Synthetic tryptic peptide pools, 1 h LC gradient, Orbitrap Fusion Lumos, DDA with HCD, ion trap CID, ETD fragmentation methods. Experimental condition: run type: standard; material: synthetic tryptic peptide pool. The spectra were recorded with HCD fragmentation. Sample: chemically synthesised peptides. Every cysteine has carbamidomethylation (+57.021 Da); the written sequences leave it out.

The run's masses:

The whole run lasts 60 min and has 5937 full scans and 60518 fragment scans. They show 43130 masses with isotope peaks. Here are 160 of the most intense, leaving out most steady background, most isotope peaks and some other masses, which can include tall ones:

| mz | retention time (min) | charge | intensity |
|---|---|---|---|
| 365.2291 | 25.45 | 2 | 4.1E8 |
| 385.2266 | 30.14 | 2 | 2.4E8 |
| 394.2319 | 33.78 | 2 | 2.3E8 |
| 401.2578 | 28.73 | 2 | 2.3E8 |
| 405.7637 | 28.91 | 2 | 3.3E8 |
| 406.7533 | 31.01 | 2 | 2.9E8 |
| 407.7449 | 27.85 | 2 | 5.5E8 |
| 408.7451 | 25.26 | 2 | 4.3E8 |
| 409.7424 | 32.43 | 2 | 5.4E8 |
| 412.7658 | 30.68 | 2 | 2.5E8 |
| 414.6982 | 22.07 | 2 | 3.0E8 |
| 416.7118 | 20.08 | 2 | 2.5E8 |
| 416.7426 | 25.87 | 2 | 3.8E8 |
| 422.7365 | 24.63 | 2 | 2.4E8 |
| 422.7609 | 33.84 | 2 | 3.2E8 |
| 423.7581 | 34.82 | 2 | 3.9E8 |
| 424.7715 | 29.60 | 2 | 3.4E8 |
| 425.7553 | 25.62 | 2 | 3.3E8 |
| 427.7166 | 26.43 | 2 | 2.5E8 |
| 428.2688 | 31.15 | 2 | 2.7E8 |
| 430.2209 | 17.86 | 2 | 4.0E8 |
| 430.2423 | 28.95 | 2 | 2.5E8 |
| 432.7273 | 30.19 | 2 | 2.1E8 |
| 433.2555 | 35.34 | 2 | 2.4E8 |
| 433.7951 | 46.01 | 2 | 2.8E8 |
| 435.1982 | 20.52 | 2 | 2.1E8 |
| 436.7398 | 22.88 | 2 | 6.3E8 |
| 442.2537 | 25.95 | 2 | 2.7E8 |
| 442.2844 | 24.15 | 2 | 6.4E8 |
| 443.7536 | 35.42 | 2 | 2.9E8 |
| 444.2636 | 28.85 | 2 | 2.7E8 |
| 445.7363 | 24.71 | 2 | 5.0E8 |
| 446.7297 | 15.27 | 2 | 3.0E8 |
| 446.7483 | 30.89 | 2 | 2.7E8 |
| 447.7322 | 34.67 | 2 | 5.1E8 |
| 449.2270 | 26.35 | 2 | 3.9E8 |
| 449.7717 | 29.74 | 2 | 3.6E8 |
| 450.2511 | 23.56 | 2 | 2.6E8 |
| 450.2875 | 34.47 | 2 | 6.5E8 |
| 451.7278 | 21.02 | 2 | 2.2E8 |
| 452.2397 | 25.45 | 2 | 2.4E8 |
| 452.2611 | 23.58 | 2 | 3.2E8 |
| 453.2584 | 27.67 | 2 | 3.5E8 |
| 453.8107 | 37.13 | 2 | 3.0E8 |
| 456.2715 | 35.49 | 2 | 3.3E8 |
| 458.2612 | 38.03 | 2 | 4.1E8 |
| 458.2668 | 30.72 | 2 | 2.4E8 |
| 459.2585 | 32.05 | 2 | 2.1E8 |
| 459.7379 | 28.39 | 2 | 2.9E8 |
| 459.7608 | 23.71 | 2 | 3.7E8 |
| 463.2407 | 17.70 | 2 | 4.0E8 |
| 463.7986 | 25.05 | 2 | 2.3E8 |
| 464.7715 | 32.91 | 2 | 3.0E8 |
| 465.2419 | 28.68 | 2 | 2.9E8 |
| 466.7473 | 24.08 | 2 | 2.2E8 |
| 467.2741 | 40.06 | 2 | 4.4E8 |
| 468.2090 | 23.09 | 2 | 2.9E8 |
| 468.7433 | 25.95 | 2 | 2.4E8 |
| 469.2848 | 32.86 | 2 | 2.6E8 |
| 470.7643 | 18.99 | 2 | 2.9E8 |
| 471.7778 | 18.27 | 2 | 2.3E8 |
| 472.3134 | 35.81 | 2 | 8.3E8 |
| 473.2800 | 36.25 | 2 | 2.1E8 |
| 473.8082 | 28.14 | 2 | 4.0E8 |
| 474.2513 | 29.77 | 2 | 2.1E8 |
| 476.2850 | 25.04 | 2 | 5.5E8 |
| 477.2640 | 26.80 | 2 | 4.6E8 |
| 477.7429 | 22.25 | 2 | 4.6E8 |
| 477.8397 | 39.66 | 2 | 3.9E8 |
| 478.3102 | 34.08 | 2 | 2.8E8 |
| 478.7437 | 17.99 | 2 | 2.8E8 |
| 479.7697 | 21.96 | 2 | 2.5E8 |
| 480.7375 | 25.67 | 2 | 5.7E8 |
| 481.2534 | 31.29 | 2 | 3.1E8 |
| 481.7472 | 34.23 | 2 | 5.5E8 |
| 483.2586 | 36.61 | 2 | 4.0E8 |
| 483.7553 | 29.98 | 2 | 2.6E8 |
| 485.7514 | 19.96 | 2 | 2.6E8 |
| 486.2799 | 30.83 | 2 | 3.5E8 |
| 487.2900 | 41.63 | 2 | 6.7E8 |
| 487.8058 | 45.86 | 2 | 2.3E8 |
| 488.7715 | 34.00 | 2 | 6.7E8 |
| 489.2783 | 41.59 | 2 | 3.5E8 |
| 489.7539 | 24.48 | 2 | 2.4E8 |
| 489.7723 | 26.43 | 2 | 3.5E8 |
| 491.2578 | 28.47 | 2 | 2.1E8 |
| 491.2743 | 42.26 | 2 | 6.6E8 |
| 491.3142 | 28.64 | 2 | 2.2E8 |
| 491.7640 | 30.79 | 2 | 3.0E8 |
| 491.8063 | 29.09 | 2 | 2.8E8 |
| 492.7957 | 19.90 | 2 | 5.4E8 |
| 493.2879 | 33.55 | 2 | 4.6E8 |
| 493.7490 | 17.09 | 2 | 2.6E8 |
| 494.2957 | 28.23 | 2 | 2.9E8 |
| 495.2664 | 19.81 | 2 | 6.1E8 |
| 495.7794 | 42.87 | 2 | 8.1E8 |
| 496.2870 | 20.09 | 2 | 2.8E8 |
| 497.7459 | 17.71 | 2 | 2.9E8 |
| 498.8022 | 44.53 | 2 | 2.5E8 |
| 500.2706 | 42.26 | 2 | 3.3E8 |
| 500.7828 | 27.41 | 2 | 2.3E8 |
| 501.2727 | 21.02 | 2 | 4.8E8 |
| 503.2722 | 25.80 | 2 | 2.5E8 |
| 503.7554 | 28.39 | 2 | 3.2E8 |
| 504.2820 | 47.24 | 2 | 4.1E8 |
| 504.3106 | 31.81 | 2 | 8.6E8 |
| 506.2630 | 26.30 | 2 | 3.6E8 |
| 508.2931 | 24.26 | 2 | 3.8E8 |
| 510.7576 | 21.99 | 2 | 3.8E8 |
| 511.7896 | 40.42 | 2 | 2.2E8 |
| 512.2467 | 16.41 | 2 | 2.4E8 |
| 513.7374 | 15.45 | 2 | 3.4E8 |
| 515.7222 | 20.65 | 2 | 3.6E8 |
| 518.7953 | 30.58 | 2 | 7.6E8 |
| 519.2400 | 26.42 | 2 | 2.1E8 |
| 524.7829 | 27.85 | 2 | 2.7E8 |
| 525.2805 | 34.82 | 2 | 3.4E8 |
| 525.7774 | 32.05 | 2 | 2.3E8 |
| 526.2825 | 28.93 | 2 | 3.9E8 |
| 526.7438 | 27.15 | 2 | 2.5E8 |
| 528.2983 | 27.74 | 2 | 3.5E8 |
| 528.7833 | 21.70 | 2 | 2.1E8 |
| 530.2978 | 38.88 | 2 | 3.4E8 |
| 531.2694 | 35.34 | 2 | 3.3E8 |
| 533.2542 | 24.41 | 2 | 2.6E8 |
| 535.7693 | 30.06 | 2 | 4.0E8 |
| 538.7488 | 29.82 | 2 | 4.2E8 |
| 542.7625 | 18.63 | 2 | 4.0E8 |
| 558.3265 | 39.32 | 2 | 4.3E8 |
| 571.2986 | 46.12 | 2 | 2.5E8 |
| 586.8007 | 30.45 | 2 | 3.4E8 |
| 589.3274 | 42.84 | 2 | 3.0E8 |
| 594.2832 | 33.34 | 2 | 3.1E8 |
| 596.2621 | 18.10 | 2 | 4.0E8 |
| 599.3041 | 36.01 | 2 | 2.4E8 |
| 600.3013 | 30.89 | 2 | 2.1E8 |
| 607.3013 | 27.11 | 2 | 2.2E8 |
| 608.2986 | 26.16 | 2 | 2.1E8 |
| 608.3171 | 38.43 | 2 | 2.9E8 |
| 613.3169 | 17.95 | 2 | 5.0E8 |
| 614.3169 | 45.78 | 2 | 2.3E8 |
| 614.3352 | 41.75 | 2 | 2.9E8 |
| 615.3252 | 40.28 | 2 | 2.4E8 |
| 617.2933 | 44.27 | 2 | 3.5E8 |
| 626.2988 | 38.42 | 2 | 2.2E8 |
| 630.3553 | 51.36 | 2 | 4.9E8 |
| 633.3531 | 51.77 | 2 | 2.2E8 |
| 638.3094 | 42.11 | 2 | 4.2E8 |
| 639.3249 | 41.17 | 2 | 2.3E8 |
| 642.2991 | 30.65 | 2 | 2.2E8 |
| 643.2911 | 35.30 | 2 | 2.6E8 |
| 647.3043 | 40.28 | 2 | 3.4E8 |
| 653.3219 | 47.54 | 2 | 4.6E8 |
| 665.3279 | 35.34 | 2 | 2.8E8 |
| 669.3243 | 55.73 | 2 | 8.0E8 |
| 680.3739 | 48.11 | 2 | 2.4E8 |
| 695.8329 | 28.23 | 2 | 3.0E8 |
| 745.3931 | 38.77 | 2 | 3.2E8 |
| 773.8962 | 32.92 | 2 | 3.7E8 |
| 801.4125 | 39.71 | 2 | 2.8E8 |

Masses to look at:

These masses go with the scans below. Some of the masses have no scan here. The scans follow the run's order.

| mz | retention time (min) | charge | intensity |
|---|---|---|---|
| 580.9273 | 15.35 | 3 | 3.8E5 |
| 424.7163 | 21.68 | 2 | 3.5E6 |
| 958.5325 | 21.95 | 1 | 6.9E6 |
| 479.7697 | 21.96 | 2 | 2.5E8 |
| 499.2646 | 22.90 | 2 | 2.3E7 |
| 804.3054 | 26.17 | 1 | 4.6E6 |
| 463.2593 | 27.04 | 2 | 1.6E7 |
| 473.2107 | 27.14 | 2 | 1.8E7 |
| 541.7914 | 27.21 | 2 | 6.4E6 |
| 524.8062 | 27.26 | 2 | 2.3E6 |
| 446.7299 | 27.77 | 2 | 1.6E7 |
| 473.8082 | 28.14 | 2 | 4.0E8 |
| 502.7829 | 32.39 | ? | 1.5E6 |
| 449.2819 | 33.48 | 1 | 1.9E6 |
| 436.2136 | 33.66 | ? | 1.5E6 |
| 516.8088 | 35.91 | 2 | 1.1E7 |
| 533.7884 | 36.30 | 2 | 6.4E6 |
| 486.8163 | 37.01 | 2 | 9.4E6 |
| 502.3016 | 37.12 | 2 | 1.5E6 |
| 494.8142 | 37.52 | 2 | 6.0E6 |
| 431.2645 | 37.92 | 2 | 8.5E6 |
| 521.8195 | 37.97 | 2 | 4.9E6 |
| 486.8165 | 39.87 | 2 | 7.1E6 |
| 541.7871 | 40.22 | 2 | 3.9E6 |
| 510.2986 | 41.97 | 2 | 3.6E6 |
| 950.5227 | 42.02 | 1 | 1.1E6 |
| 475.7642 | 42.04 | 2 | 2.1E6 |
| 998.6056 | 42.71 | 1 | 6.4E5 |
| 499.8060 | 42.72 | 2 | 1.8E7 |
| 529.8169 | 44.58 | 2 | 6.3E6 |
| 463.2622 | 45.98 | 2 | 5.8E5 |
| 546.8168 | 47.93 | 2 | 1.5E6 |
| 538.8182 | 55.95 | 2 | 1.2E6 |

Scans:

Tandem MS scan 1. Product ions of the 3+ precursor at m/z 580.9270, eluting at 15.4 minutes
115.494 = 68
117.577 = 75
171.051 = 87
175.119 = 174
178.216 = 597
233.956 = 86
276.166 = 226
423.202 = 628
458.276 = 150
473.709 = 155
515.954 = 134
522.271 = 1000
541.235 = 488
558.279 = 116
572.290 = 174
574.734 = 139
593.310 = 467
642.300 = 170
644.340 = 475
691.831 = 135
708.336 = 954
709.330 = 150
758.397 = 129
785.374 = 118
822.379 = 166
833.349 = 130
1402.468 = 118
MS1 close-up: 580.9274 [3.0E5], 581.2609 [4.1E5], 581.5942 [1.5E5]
First choice: SRGSPSSYN[+0.9840]CPASDVR
Probability: 0.75
Next best: something else (0.25)
Annotation:
y1	175.119
b6	572.290
y6	644.340
b8	822.379

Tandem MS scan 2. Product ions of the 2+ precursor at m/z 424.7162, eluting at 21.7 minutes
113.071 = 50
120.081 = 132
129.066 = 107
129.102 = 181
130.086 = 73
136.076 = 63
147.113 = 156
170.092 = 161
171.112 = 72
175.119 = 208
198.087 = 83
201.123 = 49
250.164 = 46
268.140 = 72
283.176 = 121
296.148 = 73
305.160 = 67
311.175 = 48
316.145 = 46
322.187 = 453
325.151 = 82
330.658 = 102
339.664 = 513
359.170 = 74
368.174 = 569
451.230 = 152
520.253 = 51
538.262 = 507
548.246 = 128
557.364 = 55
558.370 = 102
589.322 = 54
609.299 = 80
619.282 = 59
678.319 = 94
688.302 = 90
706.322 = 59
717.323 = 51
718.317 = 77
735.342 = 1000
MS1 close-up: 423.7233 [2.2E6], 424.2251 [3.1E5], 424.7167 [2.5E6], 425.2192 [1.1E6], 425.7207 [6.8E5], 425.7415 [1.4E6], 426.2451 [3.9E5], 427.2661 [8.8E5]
First choice: LGS[-18.0106]ASEFR
Probability: 0.90
Annotation:
Imm-F	120.081
b2	171.112
y1	175.119
int. GS[-18.0106]A	198.087
a4	283.176
y5-H2O++	296.148
y2-NH3	305.160
b4	311.175
y2	322.187
y6-H2O++	330.658
y6++	339.664
y7-H2O++	359.170
y7++	368.174
y3	451.230
y4-H2O	520.253
y4	538.262
y5	609.299
y6	678.319
y7-NH3	718.317
y7	735.342

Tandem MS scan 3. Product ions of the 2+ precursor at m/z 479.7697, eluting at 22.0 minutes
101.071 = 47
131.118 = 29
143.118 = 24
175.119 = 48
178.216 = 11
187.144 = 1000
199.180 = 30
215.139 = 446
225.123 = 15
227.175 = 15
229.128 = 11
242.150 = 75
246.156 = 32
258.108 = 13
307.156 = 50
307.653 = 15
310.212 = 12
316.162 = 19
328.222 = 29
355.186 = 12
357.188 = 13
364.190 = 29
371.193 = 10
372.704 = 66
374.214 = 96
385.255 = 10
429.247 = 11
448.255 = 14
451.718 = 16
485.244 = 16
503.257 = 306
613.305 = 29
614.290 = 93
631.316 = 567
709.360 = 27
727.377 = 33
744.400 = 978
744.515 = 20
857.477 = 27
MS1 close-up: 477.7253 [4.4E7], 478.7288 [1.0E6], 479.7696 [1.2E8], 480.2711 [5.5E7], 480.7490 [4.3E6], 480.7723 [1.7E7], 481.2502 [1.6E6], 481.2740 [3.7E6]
First choice: TLLQEQAR
Probability: 0.99
Annotation:
Imm-Q	101.071
y1	175.119
a2	187.144
int. LL-CO	199.180
b2	215.139
int. LL	227.175
y2-NH3	229.128
int. LQ	242.150
y2	246.156
int. QE	258.108
y5-H2O++	307.156
b3-H2O	310.212
y5++	316.162
b3	328.222
y3-NH3	357.188
y6-NH3++	364.190
int. LQE	371.193
y6++	372.704
y3	374.214
y7++	429.247
y4-H2O	485.244
y4	503.257
y5-H2O	613.305
y5-NH3	614.290
y5	631.316
y6-NH3	727.377
y6	744.400
y7	857.477

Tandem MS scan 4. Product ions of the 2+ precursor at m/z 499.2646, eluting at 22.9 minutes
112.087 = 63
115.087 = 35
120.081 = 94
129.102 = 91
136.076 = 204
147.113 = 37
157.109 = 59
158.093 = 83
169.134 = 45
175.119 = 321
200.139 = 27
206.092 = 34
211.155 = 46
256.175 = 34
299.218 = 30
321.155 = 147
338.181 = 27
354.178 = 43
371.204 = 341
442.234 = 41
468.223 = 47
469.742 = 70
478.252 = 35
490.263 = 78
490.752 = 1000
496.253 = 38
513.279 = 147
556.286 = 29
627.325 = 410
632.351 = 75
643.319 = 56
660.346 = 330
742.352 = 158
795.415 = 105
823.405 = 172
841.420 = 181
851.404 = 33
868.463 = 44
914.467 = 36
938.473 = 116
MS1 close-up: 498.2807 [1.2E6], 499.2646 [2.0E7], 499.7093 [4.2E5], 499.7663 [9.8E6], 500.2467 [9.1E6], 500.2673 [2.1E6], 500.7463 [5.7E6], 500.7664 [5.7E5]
First choice: RVN[+0.9840]AAFYR
Probability: 0.99
Annotation:
Imm-R-NH3	112.087
Imm-F	120.081
Imm-Y	136.076
y1-H2O	157.109
y1-NH3	158.093
y1	175.119
b2	256.175
y2-NH3	321.155
y2	338.181
b3-NH3	354.178
b3	371.204
y3-NH3	468.223
p-H2O++	490.263
p-NH3++	490.752
b5-NH3	496.253
b5	513.279
y4	556.286
y5	627.325
a6	632.351
b6-NH3	643.319
b6	660.346
y6	742.352
a7	795.415
b7	823.405
y7	841.420

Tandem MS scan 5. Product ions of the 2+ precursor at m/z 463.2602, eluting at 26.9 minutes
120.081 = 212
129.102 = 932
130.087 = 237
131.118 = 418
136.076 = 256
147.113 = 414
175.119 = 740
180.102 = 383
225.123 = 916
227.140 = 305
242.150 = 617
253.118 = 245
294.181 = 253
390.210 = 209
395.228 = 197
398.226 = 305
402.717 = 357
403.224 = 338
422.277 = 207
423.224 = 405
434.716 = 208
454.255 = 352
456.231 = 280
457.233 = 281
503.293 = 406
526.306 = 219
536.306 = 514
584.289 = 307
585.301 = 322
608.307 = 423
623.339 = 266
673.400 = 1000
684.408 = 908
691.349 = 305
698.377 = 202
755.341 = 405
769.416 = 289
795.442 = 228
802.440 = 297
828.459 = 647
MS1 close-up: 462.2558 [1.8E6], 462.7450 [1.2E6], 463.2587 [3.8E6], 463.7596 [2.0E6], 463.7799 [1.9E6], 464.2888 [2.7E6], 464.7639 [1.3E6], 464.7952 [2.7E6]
First choice: PVPEISQR
Probability: 0.90
Annotation:
y1	175.119
b3	294.181
y3	390.210
a4	395.228
b4	423.224
p-H2O++	454.255
y4	503.293
b5	536.306
b6	623.339
y7	828.459

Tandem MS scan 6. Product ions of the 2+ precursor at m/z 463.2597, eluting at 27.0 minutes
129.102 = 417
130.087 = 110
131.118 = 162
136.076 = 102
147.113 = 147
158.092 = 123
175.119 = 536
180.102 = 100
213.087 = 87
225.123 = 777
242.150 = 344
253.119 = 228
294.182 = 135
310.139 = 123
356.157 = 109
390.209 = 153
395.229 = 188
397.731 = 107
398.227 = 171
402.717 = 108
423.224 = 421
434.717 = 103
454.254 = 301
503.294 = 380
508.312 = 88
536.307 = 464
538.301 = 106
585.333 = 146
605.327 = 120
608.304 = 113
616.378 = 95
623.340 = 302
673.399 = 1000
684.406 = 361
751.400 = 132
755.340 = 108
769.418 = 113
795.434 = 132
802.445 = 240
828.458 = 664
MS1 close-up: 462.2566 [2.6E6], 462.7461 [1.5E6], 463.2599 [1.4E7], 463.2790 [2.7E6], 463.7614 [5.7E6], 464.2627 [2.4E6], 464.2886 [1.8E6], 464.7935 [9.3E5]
The same precursor as scan 5 and at about the same time. Recurring here: scan 5's b3, b4, b5, b6, y1, y3, y4 and y7.
First choice: PVPEISQR
Probability: 0.99
Annotation:
y1-NH3	158.092
y1	175.119
b3	294.182
y3	390.209
a4	395.229
b4	423.224
p-H2O++	454.254
y4	503.294
a5	508.312
b5	536.307
b6-H2O	605.327
b6	623.340
b7	751.400
y7	828.458

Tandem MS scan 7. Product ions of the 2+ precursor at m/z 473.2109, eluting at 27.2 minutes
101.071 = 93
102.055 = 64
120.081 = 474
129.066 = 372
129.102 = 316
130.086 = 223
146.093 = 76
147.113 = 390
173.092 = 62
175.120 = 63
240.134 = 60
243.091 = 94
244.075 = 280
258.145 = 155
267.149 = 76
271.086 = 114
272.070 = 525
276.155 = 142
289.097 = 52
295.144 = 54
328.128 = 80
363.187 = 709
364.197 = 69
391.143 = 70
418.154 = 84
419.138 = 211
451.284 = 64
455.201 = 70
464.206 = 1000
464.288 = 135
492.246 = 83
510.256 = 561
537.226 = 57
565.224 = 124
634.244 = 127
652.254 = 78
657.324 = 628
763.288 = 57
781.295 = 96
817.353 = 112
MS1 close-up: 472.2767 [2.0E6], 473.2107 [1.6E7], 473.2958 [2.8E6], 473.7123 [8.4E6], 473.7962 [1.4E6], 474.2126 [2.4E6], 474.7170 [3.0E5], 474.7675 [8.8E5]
First choice: QCFFTDK
Probability: 0.99
Annotation:
a1	101.071
Imm-F	120.081
y1-H2O	129.102
y1-NH3	130.086
y1	147.113
int. FF-CO	267.149
b2-H2O	271.086
b2-NH3	272.070
b2	289.097
int. FF	295.144
y3	363.187
b3-H2O	418.154
b3-NH3	419.138
p-H2O++	464.206
y4-H2O	492.246
y4	510.256
b4-H2O	565.224
y5	657.324
b6-H2O	781.295
y6	817.353

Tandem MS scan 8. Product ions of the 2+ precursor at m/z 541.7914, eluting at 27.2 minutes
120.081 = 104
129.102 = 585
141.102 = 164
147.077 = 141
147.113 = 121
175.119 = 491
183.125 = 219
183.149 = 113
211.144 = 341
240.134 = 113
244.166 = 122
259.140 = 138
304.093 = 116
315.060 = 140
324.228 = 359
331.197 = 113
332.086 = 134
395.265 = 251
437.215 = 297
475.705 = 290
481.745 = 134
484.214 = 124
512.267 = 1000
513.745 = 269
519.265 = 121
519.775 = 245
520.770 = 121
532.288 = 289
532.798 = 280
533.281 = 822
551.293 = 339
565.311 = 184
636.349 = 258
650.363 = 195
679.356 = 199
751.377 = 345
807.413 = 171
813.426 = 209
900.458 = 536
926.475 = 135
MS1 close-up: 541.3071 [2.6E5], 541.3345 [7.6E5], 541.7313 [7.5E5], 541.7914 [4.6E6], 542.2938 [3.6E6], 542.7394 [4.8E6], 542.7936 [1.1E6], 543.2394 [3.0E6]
First choice: [+26.0157]-RSYVFQTR
Probability: 0.85
Next best: something else (0.15)
Annotation:
Imm-F	120.081
y1	175.119
b1	183.125
y2-NH3	259.140
b4	532.288
p-NH3++	533.281
y4	551.293
y5	650.363
b5	679.356
b6	807.413
y6	813.426
y7	900.458

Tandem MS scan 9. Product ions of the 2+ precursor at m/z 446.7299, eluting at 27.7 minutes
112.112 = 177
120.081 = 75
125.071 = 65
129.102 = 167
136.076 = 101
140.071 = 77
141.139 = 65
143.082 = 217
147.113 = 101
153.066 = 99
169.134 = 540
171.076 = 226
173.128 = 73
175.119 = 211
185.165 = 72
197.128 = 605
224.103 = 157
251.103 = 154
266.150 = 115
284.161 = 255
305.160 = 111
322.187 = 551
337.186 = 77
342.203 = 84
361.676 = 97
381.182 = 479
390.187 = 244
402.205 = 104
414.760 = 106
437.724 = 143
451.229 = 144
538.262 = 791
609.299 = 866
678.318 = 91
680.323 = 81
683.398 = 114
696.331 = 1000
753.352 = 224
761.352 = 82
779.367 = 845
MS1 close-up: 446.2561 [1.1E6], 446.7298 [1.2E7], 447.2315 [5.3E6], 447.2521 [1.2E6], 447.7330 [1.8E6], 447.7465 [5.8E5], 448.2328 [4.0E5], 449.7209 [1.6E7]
Relative to scan 2, this peptide measures about 44.03 Da heavier. The peaks in common include that scan's y1, y2, y3, y4 and y5.
First choice: [+26.0157]-LGSASEFR
Probability: 0.65
Next best: something else (0.35)
Annotation:
a1	112.112
Imm-F	120.081
a2	169.134
y1	175.119
b2	197.128
b3-H2O	266.150
b3	284.161
y2-NH3	305.160
y2	322.187
b4-H2O	337.186
p-H2O++	437.724
y3	451.229
y4	538.262
y5	609.299
y6-H2O	678.318
y6	696.331
y7	753.352

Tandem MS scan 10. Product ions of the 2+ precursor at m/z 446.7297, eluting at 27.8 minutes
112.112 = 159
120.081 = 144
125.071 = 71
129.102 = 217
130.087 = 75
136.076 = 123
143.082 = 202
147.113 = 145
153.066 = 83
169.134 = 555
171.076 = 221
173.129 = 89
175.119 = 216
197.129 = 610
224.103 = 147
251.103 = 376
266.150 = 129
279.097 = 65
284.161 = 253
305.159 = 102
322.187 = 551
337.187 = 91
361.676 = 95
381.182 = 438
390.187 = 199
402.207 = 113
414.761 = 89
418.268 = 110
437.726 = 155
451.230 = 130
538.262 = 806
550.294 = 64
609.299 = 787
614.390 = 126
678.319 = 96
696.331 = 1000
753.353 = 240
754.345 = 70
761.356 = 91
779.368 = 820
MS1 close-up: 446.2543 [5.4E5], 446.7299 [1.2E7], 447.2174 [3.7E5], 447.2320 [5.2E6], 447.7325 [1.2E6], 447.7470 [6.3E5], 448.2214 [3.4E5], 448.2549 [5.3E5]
First choice: [+26.0157]-LGSASEFR
Probability: 0.45
Next best: something else (0.55)
Annotation:
a1	112.112
Imm-F	120.081
a2	169.134
y1	175.119
b2	197.129
b3-H2O	266.150
b3	284.161
y2	322.187
b4-H2O	337.187
p-H2O++	437.726
y3	451.230
y4	538.262
y5	609.299
y6-H2O	678.319
y6	696.331
y7	753.353

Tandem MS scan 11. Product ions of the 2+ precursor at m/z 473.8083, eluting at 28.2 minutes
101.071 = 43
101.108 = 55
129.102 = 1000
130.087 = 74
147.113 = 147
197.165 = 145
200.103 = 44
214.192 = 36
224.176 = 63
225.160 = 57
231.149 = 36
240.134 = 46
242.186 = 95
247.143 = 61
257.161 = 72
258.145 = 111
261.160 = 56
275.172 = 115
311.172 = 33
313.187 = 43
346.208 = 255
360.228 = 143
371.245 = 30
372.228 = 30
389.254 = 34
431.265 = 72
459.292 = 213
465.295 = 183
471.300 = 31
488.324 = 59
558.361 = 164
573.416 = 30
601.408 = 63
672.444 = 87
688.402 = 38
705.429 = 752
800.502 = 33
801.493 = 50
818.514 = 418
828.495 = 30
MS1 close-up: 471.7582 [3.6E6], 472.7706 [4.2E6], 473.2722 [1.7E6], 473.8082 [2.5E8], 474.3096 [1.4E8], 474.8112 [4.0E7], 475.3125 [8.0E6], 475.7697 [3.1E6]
First choice: KLFVIAQK
Probability: 0.99
Annotation:
Imm-Q	101.071
a1	101.108
y1-H2O	129.102
y1-NH3	130.087
y1	147.113
int. AQ	200.103
a2	214.192
b2-H2O	224.176
b2-NH3	225.160
b2	242.186
int. FV	247.143
y2-H2O	257.161
y2-NH3	258.145
int. LF	261.160
y2	275.172
int. IAQ	313.187
y3	346.208
int. LFV	360.228
b3-H2O	371.245
b3-NH3	372.228
b3	389.254
int. FVIA	431.265
y4	459.292
p-NH3++	465.295
b4-NH3	471.300
b4	488.324
y5	558.361
a5	573.416
b5	601.408
b6	672.444
y6-NH3	688.402
y6	705.429
b7	800.502
y7-NH3	801.493
y7	818.514

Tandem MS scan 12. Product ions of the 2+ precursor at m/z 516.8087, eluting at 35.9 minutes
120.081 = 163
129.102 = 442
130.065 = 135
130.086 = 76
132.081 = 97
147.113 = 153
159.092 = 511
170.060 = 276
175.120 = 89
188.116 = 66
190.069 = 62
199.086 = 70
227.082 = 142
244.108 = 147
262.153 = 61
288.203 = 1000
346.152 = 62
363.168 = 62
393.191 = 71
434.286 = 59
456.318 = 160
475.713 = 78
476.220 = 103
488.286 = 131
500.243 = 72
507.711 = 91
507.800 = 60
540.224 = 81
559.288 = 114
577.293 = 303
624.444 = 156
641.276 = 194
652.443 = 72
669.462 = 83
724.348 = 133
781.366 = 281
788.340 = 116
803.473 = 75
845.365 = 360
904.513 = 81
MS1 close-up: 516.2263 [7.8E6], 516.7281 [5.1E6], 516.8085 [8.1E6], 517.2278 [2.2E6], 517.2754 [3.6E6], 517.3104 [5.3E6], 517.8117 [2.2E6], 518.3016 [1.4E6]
First choice: KTLLMDALK
Probability: 0.98
Annotation:
y1-H2O	129.102
y1-NH3	130.086
y1	147.113
b4	456.318
p-H2O++	507.800
y5-H2O	559.288
y5	577.293
y7	803.473
y8	904.513

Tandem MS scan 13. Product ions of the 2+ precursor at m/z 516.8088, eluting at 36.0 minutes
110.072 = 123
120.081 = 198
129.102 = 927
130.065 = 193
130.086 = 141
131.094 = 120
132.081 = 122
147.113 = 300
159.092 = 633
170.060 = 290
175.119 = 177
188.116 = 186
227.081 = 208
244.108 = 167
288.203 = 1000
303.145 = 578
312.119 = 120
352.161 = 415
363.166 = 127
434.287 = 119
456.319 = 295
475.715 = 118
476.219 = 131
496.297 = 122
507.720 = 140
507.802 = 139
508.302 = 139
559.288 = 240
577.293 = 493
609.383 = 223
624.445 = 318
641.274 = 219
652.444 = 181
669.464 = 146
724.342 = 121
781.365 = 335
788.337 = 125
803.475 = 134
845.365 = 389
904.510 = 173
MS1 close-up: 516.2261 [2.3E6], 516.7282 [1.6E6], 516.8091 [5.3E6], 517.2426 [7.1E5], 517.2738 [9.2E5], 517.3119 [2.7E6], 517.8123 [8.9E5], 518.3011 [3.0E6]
Same precursor as scan 12 and at about the same time. Recurring here: scan 12's b4, y1, y5, y7 and y8.
First choice: KTLLMDALK
Probability: 0.95
Annotation:
y1-H2O	129.102
y1-NH3	130.086
y1	147.113
b4	456.319
p-H2O++	507.802
p-NH3++	508.302
y5-H2O	559.288
y5	577.293
y7	803.475
y8	904.510

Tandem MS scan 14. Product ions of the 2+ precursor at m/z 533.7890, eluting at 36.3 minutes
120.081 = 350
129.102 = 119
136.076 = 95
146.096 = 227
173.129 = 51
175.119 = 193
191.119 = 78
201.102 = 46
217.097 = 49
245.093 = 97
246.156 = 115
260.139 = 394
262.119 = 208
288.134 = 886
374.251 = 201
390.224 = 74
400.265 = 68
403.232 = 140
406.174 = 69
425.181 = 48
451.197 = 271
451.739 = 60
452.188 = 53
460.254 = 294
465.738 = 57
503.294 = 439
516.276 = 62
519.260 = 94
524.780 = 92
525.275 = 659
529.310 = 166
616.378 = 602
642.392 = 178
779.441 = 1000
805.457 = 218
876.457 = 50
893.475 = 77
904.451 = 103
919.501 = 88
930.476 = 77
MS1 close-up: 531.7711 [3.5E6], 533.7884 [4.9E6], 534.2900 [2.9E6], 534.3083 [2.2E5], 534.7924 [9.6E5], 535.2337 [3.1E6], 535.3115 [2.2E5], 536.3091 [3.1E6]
First choice: unidentified

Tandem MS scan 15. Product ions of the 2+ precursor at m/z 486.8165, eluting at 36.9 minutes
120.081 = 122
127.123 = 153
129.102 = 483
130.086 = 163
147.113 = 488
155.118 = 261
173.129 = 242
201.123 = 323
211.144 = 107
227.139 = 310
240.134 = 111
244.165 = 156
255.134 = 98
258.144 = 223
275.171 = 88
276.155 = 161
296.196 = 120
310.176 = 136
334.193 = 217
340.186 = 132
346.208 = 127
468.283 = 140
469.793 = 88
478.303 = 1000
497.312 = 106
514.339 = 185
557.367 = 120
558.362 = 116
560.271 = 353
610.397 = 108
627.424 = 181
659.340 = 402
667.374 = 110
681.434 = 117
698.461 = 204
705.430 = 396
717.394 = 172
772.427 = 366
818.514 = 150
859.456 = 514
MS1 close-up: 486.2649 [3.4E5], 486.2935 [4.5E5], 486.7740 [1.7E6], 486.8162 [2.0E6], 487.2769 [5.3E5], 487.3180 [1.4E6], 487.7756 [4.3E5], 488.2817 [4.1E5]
Relative to scan 11, this peptide measures about 26.02 Da heavier. Shared peaks include that scan's y1, y2, y3, y5, y6 and y7. Moved by the same mass: scan 11's b4 to 514.339, b5 to 627.424, b6 to 698.461.
First choice: [+26.0157]-KLFVIAQK
Probability: 0.90
Annotation:
Imm-F	120.081
a1	127.123
y1-H2O	129.102
y1-NH3	130.086
y1	147.113
b1	155.118
y2-NH3	258.144
y2	275.171
y3	346.208
p-NH3++	478.303
b4-NH3	497.312
b4	514.339
y5	558.362
b5-NH3	610.397
b5	627.424
b6-NH3	681.434
b6	698.461
y6	705.430
y7	818.514

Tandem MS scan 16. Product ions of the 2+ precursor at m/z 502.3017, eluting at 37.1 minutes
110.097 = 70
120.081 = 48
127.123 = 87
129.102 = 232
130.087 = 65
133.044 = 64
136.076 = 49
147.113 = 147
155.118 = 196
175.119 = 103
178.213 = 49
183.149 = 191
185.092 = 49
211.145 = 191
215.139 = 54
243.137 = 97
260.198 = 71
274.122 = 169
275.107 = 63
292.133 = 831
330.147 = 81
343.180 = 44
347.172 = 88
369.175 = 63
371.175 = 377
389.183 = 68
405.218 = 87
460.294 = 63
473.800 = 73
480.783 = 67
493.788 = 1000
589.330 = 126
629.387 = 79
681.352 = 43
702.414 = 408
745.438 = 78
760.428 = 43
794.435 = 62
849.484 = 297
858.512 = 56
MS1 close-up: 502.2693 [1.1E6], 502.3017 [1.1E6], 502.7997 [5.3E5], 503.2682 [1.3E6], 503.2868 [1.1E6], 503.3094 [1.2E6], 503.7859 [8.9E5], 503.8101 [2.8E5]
First choice: [+26.0157]-KFLEATLR
Probability: 0.85
Next best: something else (0.15)
Annotation:
Imm-F	120.081
a1	127.123
b1	155.118
y1	175.119
p-NH3++	493.788
y5	589.330
y6	702.414
y7	849.484

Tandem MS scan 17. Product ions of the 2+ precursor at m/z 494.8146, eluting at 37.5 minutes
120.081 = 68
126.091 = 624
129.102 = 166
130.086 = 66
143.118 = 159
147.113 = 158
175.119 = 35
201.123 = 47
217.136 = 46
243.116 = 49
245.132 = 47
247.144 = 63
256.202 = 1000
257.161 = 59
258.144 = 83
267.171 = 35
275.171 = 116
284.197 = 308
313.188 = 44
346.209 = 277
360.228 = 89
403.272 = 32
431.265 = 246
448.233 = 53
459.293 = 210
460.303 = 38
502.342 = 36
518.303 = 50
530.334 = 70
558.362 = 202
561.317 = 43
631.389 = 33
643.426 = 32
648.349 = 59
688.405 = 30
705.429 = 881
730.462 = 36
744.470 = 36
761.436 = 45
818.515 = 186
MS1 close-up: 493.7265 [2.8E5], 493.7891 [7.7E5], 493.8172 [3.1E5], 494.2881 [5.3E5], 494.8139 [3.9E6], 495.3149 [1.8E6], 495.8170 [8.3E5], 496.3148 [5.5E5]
Against scan 11, the neutral mass is about 42.01 Da heavier. The peaks in common include scan 11's y1, y2, y3, y4, y5, y6 and y7. Moved by the same mass: that scan's b2 to 284.197, b3 to 431.265, b4 to 530.334.
First choice: [+42.0106]-KLFVIAQK
Probability: 0.85
Next best: something else (0.15)
Annotation:
Imm-F	120.081
y1-H2O	129.102
y1-NH3	130.086
a1	143.118
y1	147.113
int. FV	247.144
a2	256.202
y2-H2O	257.161
y2-NH3	258.144
b2-NH3	267.171
y2	275.171
b2	284.197
int. IAQ	313.188
y3	346.209
int. LFV	360.228
a3	403.272
b3	431.265
y4	459.293
a4	502.342
b4	530.334
y5	558.362
y6-NH3	688.405
y6	705.429
y7	818.515

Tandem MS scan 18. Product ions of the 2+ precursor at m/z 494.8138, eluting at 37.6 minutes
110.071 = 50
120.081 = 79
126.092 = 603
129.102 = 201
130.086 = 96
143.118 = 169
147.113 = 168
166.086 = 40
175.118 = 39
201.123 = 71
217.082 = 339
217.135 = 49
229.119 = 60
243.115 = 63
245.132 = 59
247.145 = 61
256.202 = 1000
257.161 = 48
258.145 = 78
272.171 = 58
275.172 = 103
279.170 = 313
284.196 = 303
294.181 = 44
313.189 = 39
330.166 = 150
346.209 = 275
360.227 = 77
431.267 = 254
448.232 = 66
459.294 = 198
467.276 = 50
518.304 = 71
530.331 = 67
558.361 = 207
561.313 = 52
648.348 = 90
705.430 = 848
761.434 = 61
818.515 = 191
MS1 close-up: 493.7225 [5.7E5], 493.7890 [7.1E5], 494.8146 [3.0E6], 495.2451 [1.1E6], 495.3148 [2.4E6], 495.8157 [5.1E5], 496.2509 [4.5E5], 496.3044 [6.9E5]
The same precursor as scan 17 and at about the same time. Recurring here: that scan's b4, y1, y2, y3, y4, y5, y6 and y7.
First choice: [+42.0106]-KLFVIAQK
Probability: 0.85
Next best: K[+42.0106]LFVIAQK (0.05)
Annotation for the first candidate:
Imm-F	120.081
y1-H2O	129.102
y1-NH3	130.086
a1	143.118
y1	147.113
int. FV	247.145
a2	256.202
b4-NH3++	257.161
y2-NH3	258.145
y2	275.172
b2	284.196
int. IAQ	313.189
y3	346.209
int. LFV	360.227
b3	431.267
y4	459.294
b4	530.331
y5	558.361
y6	705.430
y7	818.515

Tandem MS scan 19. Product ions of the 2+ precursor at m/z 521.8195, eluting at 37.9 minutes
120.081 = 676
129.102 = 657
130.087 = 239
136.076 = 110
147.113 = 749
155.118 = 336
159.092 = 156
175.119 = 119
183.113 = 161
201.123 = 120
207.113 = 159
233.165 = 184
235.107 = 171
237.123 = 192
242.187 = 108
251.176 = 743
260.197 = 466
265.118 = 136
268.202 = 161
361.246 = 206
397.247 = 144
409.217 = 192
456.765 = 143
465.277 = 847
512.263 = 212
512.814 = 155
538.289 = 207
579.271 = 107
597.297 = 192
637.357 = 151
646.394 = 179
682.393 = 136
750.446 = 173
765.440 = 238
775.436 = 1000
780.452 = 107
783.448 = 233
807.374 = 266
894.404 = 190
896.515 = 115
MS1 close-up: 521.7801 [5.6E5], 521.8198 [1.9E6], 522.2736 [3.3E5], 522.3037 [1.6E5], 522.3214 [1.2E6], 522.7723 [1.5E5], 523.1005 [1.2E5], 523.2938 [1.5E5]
First choice: [+26.0157]-IKEWVTLK
Probability: 0.85
Next best: something else (0.15)
Annotation:
y1-H2O	129.102
y1-NH3	130.087
y1	147.113
Imm-W	159.092
int. VT-H2O	183.113
int. VT	201.123
y2-H2O	242.187
b2-NH3	251.176
y2	260.197
b2	268.202
y3	361.246
b3	397.247
p-H2O++	512.814
y5	646.394
b5	682.393
y6	775.436
b6	783.448

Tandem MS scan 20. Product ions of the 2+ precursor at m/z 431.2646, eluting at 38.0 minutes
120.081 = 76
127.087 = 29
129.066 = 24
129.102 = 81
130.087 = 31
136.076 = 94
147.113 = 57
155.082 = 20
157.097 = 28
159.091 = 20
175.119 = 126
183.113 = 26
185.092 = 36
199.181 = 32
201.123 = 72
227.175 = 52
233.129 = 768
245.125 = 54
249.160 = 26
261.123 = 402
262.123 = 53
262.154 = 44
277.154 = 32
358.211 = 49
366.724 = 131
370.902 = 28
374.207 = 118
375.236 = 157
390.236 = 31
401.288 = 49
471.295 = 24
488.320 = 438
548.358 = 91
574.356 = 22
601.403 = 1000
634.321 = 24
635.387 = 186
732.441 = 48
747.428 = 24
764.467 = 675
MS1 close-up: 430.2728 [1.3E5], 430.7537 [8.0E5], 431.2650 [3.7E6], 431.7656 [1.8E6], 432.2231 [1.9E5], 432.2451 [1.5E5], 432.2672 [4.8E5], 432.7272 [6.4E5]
First choice: YPLLISR
Probability: 0.85
Next best: something else (0.15)
Annotation:
Imm-Y	136.076
y1	175.119
int. IS-H2O	183.113
int. LL-CO	199.181
int. IS	201.123
int. LL	227.175
a2	233.129
y2-NH3	245.125
b2	261.123
y2	262.154
y3-NH3	358.211
b3	374.207
y3	375.236
y4-NH3	471.295
y4	488.320
y5	601.403

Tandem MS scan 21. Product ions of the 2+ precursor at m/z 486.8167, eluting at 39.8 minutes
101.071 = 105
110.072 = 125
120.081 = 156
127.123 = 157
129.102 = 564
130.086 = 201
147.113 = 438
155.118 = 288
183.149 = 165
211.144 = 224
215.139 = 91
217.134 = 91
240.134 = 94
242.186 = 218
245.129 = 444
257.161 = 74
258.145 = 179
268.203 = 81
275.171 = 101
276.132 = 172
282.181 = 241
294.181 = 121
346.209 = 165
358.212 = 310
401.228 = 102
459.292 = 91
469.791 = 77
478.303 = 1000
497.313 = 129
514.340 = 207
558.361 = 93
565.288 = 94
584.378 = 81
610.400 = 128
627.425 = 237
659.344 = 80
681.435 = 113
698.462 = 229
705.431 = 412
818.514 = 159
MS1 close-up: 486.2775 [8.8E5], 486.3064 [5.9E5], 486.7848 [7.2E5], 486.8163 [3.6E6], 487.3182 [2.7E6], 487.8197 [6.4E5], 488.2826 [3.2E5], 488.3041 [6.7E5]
Same precursor as scan 15, but 3 min later. Recurring here: that scan's b5, b6, y1, y2, y3, y5, y6 and y7.
First choice: [+26.0157]-KLFVIAQK
Probability: 0.90
Annotation:
Imm-Q	101.071
Imm-F	120.081
a1	127.123
y1-H2O	129.102
y1-NH3	130.086
y1	147.113
b1	155.118
y2-H2O	257.161
y2-NH3	258.145
b2	268.203
y2	275.171
y3	346.209
y4	459.292
p-NH3++	478.303
b4-NH3	497.313
b4	514.340
y5	558.361
b5-NH3	610.400
b5	627.425
b6-NH3	681.435
b6	698.462
y6	705.431
y7	818.514

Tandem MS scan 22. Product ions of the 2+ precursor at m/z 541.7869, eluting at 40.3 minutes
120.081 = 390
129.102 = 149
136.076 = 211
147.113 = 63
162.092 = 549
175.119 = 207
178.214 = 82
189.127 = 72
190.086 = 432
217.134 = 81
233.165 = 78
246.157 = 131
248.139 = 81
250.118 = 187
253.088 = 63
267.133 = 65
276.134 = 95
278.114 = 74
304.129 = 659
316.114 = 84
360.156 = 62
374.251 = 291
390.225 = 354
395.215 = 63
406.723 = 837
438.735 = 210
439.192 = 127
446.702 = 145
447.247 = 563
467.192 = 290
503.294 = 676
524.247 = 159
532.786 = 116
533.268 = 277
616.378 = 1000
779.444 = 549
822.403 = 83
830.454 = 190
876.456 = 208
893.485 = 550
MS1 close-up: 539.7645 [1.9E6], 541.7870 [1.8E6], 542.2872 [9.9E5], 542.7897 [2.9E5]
First choice: [+42.0106]-FNYLEKAR
Probability: 0.90
Annotation:
Imm-F	120.081
Imm-Y	136.076
a1	162.092
y1	175.119
b1	190.086
y2	246.157
int. NY-CO	250.118
a2	276.134
int. NY	278.114
b2	304.129
y3	374.251
y6++	390.225
y7-NH3++	438.735
y7++	447.247
b3	467.192
y4	503.294
p-H2O++	532.786
p-NH3++	533.268
y5	616.378
y6	779.444
y7-NH3	876.456
y7	893.485

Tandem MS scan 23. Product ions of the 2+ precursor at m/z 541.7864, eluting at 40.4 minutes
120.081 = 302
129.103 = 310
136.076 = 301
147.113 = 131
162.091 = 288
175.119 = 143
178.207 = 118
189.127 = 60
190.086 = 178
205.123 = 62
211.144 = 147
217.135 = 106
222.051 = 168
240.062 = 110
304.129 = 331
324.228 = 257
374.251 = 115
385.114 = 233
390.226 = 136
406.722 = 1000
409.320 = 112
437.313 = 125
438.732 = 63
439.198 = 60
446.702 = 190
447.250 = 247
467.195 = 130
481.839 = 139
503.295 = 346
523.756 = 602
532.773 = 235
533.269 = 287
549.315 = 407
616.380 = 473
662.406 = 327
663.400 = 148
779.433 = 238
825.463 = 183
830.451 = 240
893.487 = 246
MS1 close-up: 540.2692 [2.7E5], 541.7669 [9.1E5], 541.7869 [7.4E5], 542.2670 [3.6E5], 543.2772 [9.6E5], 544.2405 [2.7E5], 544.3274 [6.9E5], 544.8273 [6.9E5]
Same precursor as scan 22 and at about the same time. The peaks in common include scan 22's y1, y3, y4, y5, y6, y6++, y7 and y7++.
First choice: [+42.0106]-FNYLEKAR
Probability: 0.85
Next best: something else (0.15)
Annotation:
Imm-F	120.081
Imm-Y	136.076
a1	162.091
y1	175.119
b1	190.086
b2	304.129
y3	374.251
y6++	390.226
y7-NH3++	438.732
a3	439.198
y7++	447.250
b3	467.195
y4	503.295
p-H2O++	532.773
p-NH3++	533.269
y5	616.380
y6	779.433
y7	893.487

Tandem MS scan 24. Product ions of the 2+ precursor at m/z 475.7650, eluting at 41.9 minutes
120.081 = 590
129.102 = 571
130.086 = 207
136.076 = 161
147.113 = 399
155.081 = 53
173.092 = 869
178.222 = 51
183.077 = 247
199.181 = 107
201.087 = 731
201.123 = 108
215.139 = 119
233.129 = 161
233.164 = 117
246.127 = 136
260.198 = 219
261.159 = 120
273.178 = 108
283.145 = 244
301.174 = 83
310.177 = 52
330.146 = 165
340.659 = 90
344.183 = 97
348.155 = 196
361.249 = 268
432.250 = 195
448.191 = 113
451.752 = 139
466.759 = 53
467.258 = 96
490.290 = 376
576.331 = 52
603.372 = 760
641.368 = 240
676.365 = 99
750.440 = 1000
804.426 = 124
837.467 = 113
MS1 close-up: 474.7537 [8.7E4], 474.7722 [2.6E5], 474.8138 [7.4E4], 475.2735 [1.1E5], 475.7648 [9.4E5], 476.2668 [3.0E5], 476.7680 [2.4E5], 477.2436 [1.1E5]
First choice: [+26.0157]-SSFLETLK
Probability: 0.85
Next best: something else (0.15)
Annotation:
Imm-F	120.081
y1-H2O	129.102
y1-NH3	130.086
y1	147.113
a2	173.092
b2-H2O	183.077
b2	201.087
int. TL	215.139
int. FL-CO	233.164
y2	260.198
int. FL	261.159
b3-H2O	330.146
int. LET	344.183
b3	348.155
y3	361.249
p-H2O++	466.759
p-NH3++	467.258
y4	490.290
y5	603.372
y6	750.440
b7	804.426
y7	837.467

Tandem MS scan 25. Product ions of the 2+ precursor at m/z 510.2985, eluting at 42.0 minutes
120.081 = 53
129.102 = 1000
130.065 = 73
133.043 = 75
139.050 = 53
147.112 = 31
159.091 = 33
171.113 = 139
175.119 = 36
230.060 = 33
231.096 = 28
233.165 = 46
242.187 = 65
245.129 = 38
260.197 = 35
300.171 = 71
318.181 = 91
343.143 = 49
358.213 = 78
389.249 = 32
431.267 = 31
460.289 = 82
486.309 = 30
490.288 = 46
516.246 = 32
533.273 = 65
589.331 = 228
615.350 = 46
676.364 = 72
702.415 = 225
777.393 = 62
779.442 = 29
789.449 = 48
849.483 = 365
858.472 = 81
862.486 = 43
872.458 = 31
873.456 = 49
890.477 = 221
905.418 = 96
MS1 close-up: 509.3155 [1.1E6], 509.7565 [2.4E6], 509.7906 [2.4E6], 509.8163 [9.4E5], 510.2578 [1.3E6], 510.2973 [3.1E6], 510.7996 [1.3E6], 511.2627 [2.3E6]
Compared with scan 16, the neutral mass is about 15.99 Da heavier. The peaks in common include that scan's y1, y5, y6 and y7. Shifted by that mass: scan 16's b1 to 171.113.
First choice: [+42.0106]-KFLEATLR
Probability: 0.90
Annotation:
Imm-F	120.081
b1	171.113
y1	175.119
b2-H2O	300.171
b2	318.181
y3	389.249
b3	431.267
y4	460.289
y5	589.331
y6	702.415
y7	849.483

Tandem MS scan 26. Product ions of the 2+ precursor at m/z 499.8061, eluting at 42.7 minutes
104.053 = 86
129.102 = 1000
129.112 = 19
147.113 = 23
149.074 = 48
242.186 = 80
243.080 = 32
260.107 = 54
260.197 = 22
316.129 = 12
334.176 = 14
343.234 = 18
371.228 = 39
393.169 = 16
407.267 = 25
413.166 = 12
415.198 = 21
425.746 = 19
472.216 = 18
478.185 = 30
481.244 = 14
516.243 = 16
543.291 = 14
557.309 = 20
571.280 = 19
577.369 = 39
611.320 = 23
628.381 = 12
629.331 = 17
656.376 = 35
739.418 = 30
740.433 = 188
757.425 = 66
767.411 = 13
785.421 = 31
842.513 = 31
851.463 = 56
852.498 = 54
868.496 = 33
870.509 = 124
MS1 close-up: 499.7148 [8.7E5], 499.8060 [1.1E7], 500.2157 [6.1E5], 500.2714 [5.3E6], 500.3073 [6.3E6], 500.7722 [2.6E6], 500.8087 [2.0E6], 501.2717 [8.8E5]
Against scan 19, this peptide measures about 44.03 Da lighter. Shared peaks include scan 19's y1 and y2. Moved by the same mass: scan 19's b6 to 739.418.
First choice: IKEWVT[-18.0106]LK
Probability: 0.90
Annotation:
y1-H2O	129.102
y1	147.113
b2	242.186
y2	260.197
y3	343.234
b3	371.228
b4	557.309
y5	628.381
b5	656.376
b6	739.418
y6	757.425
b7	852.498
y7-NH3	868.496

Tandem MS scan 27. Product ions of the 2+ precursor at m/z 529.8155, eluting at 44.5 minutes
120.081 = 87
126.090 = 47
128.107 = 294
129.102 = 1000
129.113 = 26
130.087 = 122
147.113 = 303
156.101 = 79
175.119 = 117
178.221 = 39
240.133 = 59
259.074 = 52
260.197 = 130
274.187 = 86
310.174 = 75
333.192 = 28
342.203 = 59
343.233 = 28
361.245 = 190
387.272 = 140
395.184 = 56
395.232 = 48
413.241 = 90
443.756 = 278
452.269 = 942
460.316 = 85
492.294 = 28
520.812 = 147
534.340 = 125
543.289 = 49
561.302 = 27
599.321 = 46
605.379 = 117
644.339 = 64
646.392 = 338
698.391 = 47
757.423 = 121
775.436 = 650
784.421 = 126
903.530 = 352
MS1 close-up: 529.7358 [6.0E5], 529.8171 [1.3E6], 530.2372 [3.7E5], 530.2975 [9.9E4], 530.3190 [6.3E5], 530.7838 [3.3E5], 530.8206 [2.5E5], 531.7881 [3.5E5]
Relative to scan 19, the neutral mass is about 15.99 Da heavier. The peaks in common include scan 19's y1, y2, y3, y5 and y6. Shifted by that mass: scan 19's b3 to 413.241, b5 to 698.391.
First choice: [+42.0106]-IKEWVTLK
Probability: 0.90
Annotation:
a1	128.107
y1-H2O	129.102
y1-NH3	130.087
y1	147.113
b1	156.101
y2	260.197
y3-H2O	343.233
y3	361.245
b3-H2O	395.232
b3	413.241
y7-NH3++	443.756
y7++	452.269
y4	460.316
p-H2O++	520.812
int. KEWV	543.289
b4	599.321
y5	646.392
b5	698.391
y6-H2O	757.423
y6	775.436
y7	903.530

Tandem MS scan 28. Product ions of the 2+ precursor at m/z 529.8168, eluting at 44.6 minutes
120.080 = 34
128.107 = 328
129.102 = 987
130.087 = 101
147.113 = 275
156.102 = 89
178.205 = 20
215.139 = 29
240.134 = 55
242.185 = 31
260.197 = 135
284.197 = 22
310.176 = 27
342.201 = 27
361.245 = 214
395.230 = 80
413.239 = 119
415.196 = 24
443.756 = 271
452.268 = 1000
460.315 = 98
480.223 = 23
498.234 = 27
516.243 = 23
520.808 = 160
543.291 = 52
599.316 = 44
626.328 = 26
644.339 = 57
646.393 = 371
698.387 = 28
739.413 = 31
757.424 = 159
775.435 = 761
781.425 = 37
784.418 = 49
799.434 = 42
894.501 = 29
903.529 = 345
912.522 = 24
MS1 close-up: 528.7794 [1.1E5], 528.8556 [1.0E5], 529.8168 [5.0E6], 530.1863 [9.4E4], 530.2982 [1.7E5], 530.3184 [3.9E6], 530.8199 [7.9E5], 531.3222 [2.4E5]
Same precursor as scan 27 and at about the same time. Recurring here: scan 27's y1, y2, y3, y4, y5, y6, y7 and y7++.
First choice: [+42.0106]-IKEWVTLK
Probability: 0.90
Annotation:
a1	128.107
y1-H2O	129.102
y1-NH3	130.087
y1	147.113
b1	156.102
int. TL	215.139
y2-H2O	242.185
y2	260.197
b2	284.197
y3	361.245
b3-H2O	395.230
b3	413.239
int. EWV	415.196
y7-NH3++	443.756
y7++	452.268
y4	460.315
int. EWVT	516.243
p-H2O++	520.808
int. KEWV	543.291
b4	599.316
y5	646.393
b5	698.387
y6-H2O	757.424
y6	775.435
b6-H2O	781.425
b6	799.434
b7-H2O	894.501
y7	903.529
b7	912.522

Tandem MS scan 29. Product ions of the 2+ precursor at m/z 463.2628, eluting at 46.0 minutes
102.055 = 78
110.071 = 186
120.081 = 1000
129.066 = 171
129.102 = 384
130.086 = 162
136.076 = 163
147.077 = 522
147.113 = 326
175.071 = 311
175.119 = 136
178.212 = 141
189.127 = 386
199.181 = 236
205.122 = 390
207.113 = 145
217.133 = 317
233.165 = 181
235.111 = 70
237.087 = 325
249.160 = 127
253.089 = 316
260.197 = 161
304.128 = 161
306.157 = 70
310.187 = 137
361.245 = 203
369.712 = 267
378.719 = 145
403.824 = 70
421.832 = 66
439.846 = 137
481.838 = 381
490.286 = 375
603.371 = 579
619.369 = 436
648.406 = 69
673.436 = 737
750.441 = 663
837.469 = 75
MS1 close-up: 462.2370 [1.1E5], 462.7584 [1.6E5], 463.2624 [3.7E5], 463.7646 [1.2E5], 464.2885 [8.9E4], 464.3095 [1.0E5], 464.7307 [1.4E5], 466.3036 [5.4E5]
First choice: SSFLETLK picked at isotope +1
Probability: 0.90
Annotation:
Imm-E	102.055
Imm-F	120.081
y1-H2O	129.102
y1-NH3	130.086
a2	147.077
y1	147.113
b2	175.071
y2	260.197
b3-H2O	304.128
y3	361.245
y4	490.286
y5	603.371
y6	750.441
y7	837.469

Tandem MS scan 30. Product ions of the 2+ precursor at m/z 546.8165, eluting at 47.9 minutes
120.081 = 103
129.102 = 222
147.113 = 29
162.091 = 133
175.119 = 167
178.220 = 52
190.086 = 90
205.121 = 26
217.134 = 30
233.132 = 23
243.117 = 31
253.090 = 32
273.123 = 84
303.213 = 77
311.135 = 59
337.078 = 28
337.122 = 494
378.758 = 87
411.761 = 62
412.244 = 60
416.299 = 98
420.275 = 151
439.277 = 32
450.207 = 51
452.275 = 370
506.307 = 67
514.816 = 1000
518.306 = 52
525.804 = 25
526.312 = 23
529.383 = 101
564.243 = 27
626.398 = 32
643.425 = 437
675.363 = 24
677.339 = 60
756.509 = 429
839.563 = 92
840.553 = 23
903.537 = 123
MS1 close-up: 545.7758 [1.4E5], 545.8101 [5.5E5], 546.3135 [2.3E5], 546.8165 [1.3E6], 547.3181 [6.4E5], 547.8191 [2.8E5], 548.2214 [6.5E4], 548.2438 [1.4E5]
First choice: [+42.0106]-FM[+15.9949]INLLKR
Probability: 0.90
Annotation:
Imm-F	120.081
a1	162.091
y1	175.119
b1	190.086
b2-CH4SO	273.123
y2	303.213
b2	337.122
y6++	378.758
y3	416.299
y7-CH4SO++	420.275
b3	450.207
y7++	452.275
p-CH4SO++	514.816
y4	529.383
b4	564.243
y5-NH3	626.398
y5	643.425
b5	677.339
y6	756.509
y7	903.537

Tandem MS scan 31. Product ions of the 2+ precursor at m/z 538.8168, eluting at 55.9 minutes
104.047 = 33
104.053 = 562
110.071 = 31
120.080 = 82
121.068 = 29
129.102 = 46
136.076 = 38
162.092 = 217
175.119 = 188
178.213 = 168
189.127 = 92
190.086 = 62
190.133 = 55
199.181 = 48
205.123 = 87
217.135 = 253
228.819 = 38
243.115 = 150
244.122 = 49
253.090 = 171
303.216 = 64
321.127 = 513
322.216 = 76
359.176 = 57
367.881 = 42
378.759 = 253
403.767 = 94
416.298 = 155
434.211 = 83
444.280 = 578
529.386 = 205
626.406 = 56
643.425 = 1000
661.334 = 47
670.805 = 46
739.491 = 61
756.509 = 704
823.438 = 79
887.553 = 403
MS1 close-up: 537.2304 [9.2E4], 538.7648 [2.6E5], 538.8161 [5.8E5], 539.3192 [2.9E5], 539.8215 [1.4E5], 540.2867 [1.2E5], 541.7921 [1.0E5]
Relative to scan 30, the neutral mass is about 16.00 Da lighter. The peaks in common include that scan's b1, y1, y2, y3, y4, y5, y6 and y6++. Moved by the same mass, divided by the ion's charge: that scan's b2 to 321.127, b3 to 434.211, b5 to 661.334, y7 to 887.553, y7++ to 444.280.
First choice: [+42.0106]-FMINLLKR
Probability: 0.85
Next best: something else (0.15)
Annotation:
Imm-M	104.053
Imm-F	120.080
a1	162.092
y1	175.119
b1	190.086
y2	303.216
b2	321.127
y5++	322.216
int. MIN	359.176
y6++	378.759
y3	416.298
b3	434.211
y7++	444.280
y4	529.386
y5	643.425
b5	661.334
y6	756.509
y7	887.553

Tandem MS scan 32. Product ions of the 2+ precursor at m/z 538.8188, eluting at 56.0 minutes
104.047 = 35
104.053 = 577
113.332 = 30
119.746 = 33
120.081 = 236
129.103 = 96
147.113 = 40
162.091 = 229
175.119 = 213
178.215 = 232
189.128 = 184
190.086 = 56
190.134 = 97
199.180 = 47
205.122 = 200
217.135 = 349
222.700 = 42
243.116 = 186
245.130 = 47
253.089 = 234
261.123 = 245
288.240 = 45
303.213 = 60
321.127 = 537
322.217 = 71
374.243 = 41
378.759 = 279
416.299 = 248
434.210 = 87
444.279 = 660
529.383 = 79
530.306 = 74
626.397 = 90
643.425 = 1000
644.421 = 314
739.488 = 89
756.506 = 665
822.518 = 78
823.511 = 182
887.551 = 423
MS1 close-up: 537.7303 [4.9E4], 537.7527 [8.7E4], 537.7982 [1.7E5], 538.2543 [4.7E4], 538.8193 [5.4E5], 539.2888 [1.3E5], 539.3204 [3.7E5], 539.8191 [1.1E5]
Same precursor as scan 31 and at about the same time. Recurring here: that scan's y3, y4, y5, y5++, y6, y6++, y7 and y7++.
First choice: [+42.0106]-FMINLLKR
Probability: 0.85
Next best: something else (0.15)
Annotation:
Imm-M	104.053
Imm-F	120.081
a1	162.091
y1	175.119
b1	190.086
int. MI-CO	217.135
int. MI	245.130
y2	303.213
b2	321.127
y5++	322.217
y6++	378.759
y3	416.299
b3	434.210
y7++	444.279
y4	529.383
p-NH3++	530.306
y5-NH3	626.397
y5	643.425
y6-NH3	739.488
y6	756.506
y7	887.551

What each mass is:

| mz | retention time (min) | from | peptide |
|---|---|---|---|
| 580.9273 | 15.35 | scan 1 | SRGSPSSYN[+0.9840]CPASDVR (uncertain) |
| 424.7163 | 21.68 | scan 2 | LGS[-18.0106]ASEFR |
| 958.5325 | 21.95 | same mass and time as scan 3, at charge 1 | TLLQEQAR |
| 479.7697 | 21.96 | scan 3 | TLLQEQAR |
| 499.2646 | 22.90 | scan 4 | RVN[+0.9840]AAFYR |
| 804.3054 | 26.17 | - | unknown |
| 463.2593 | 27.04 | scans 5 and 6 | PVPEISQR |
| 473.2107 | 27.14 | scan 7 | QCFFTDK |
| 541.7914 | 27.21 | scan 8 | [+26.0157]-RSYVFQTR |
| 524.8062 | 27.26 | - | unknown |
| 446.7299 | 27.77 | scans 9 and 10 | [+26.0157]-LGSASEFR (uncertain) |
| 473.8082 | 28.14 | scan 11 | KLFVIAQK |
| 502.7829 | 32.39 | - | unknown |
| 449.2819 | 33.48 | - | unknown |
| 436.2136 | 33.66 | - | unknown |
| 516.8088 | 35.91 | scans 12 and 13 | KTLLMDALK |
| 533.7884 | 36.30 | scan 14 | unknown |
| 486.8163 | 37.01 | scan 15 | [+26.0157]-KLFVIAQK |
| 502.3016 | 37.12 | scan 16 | [+26.0157]-KFLEATLR |
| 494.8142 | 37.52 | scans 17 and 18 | [+42.0106]-KLFVIAQK |
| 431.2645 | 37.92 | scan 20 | YPLLISR |
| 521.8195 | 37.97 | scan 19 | [+26.0157]-IKEWVTLK |
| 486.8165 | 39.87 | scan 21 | [+26.0157]-KLFVIAQK |
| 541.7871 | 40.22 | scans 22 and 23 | [+42.0106]-FNYLEKAR |
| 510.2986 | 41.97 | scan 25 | [+42.0106]-KFLEATLR |
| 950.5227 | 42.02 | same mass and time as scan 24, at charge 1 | [+26.0157]-SSFLETLK |
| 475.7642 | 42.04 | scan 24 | [+26.0157]-SSFLETLK |
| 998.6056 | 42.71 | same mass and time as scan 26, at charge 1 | IKEWVT[-18.0106]LK |
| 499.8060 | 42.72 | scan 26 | IKEWVT[-18.0106]LK |
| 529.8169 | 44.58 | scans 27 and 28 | [+42.0106]-IKEWVTLK |
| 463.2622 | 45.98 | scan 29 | SSFLETLK picked at isotope +1 |
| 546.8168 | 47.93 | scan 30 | [+42.0106]-FM[+15.9949]INLLKR |
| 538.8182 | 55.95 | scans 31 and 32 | [+42.0106]-FMINLLKR |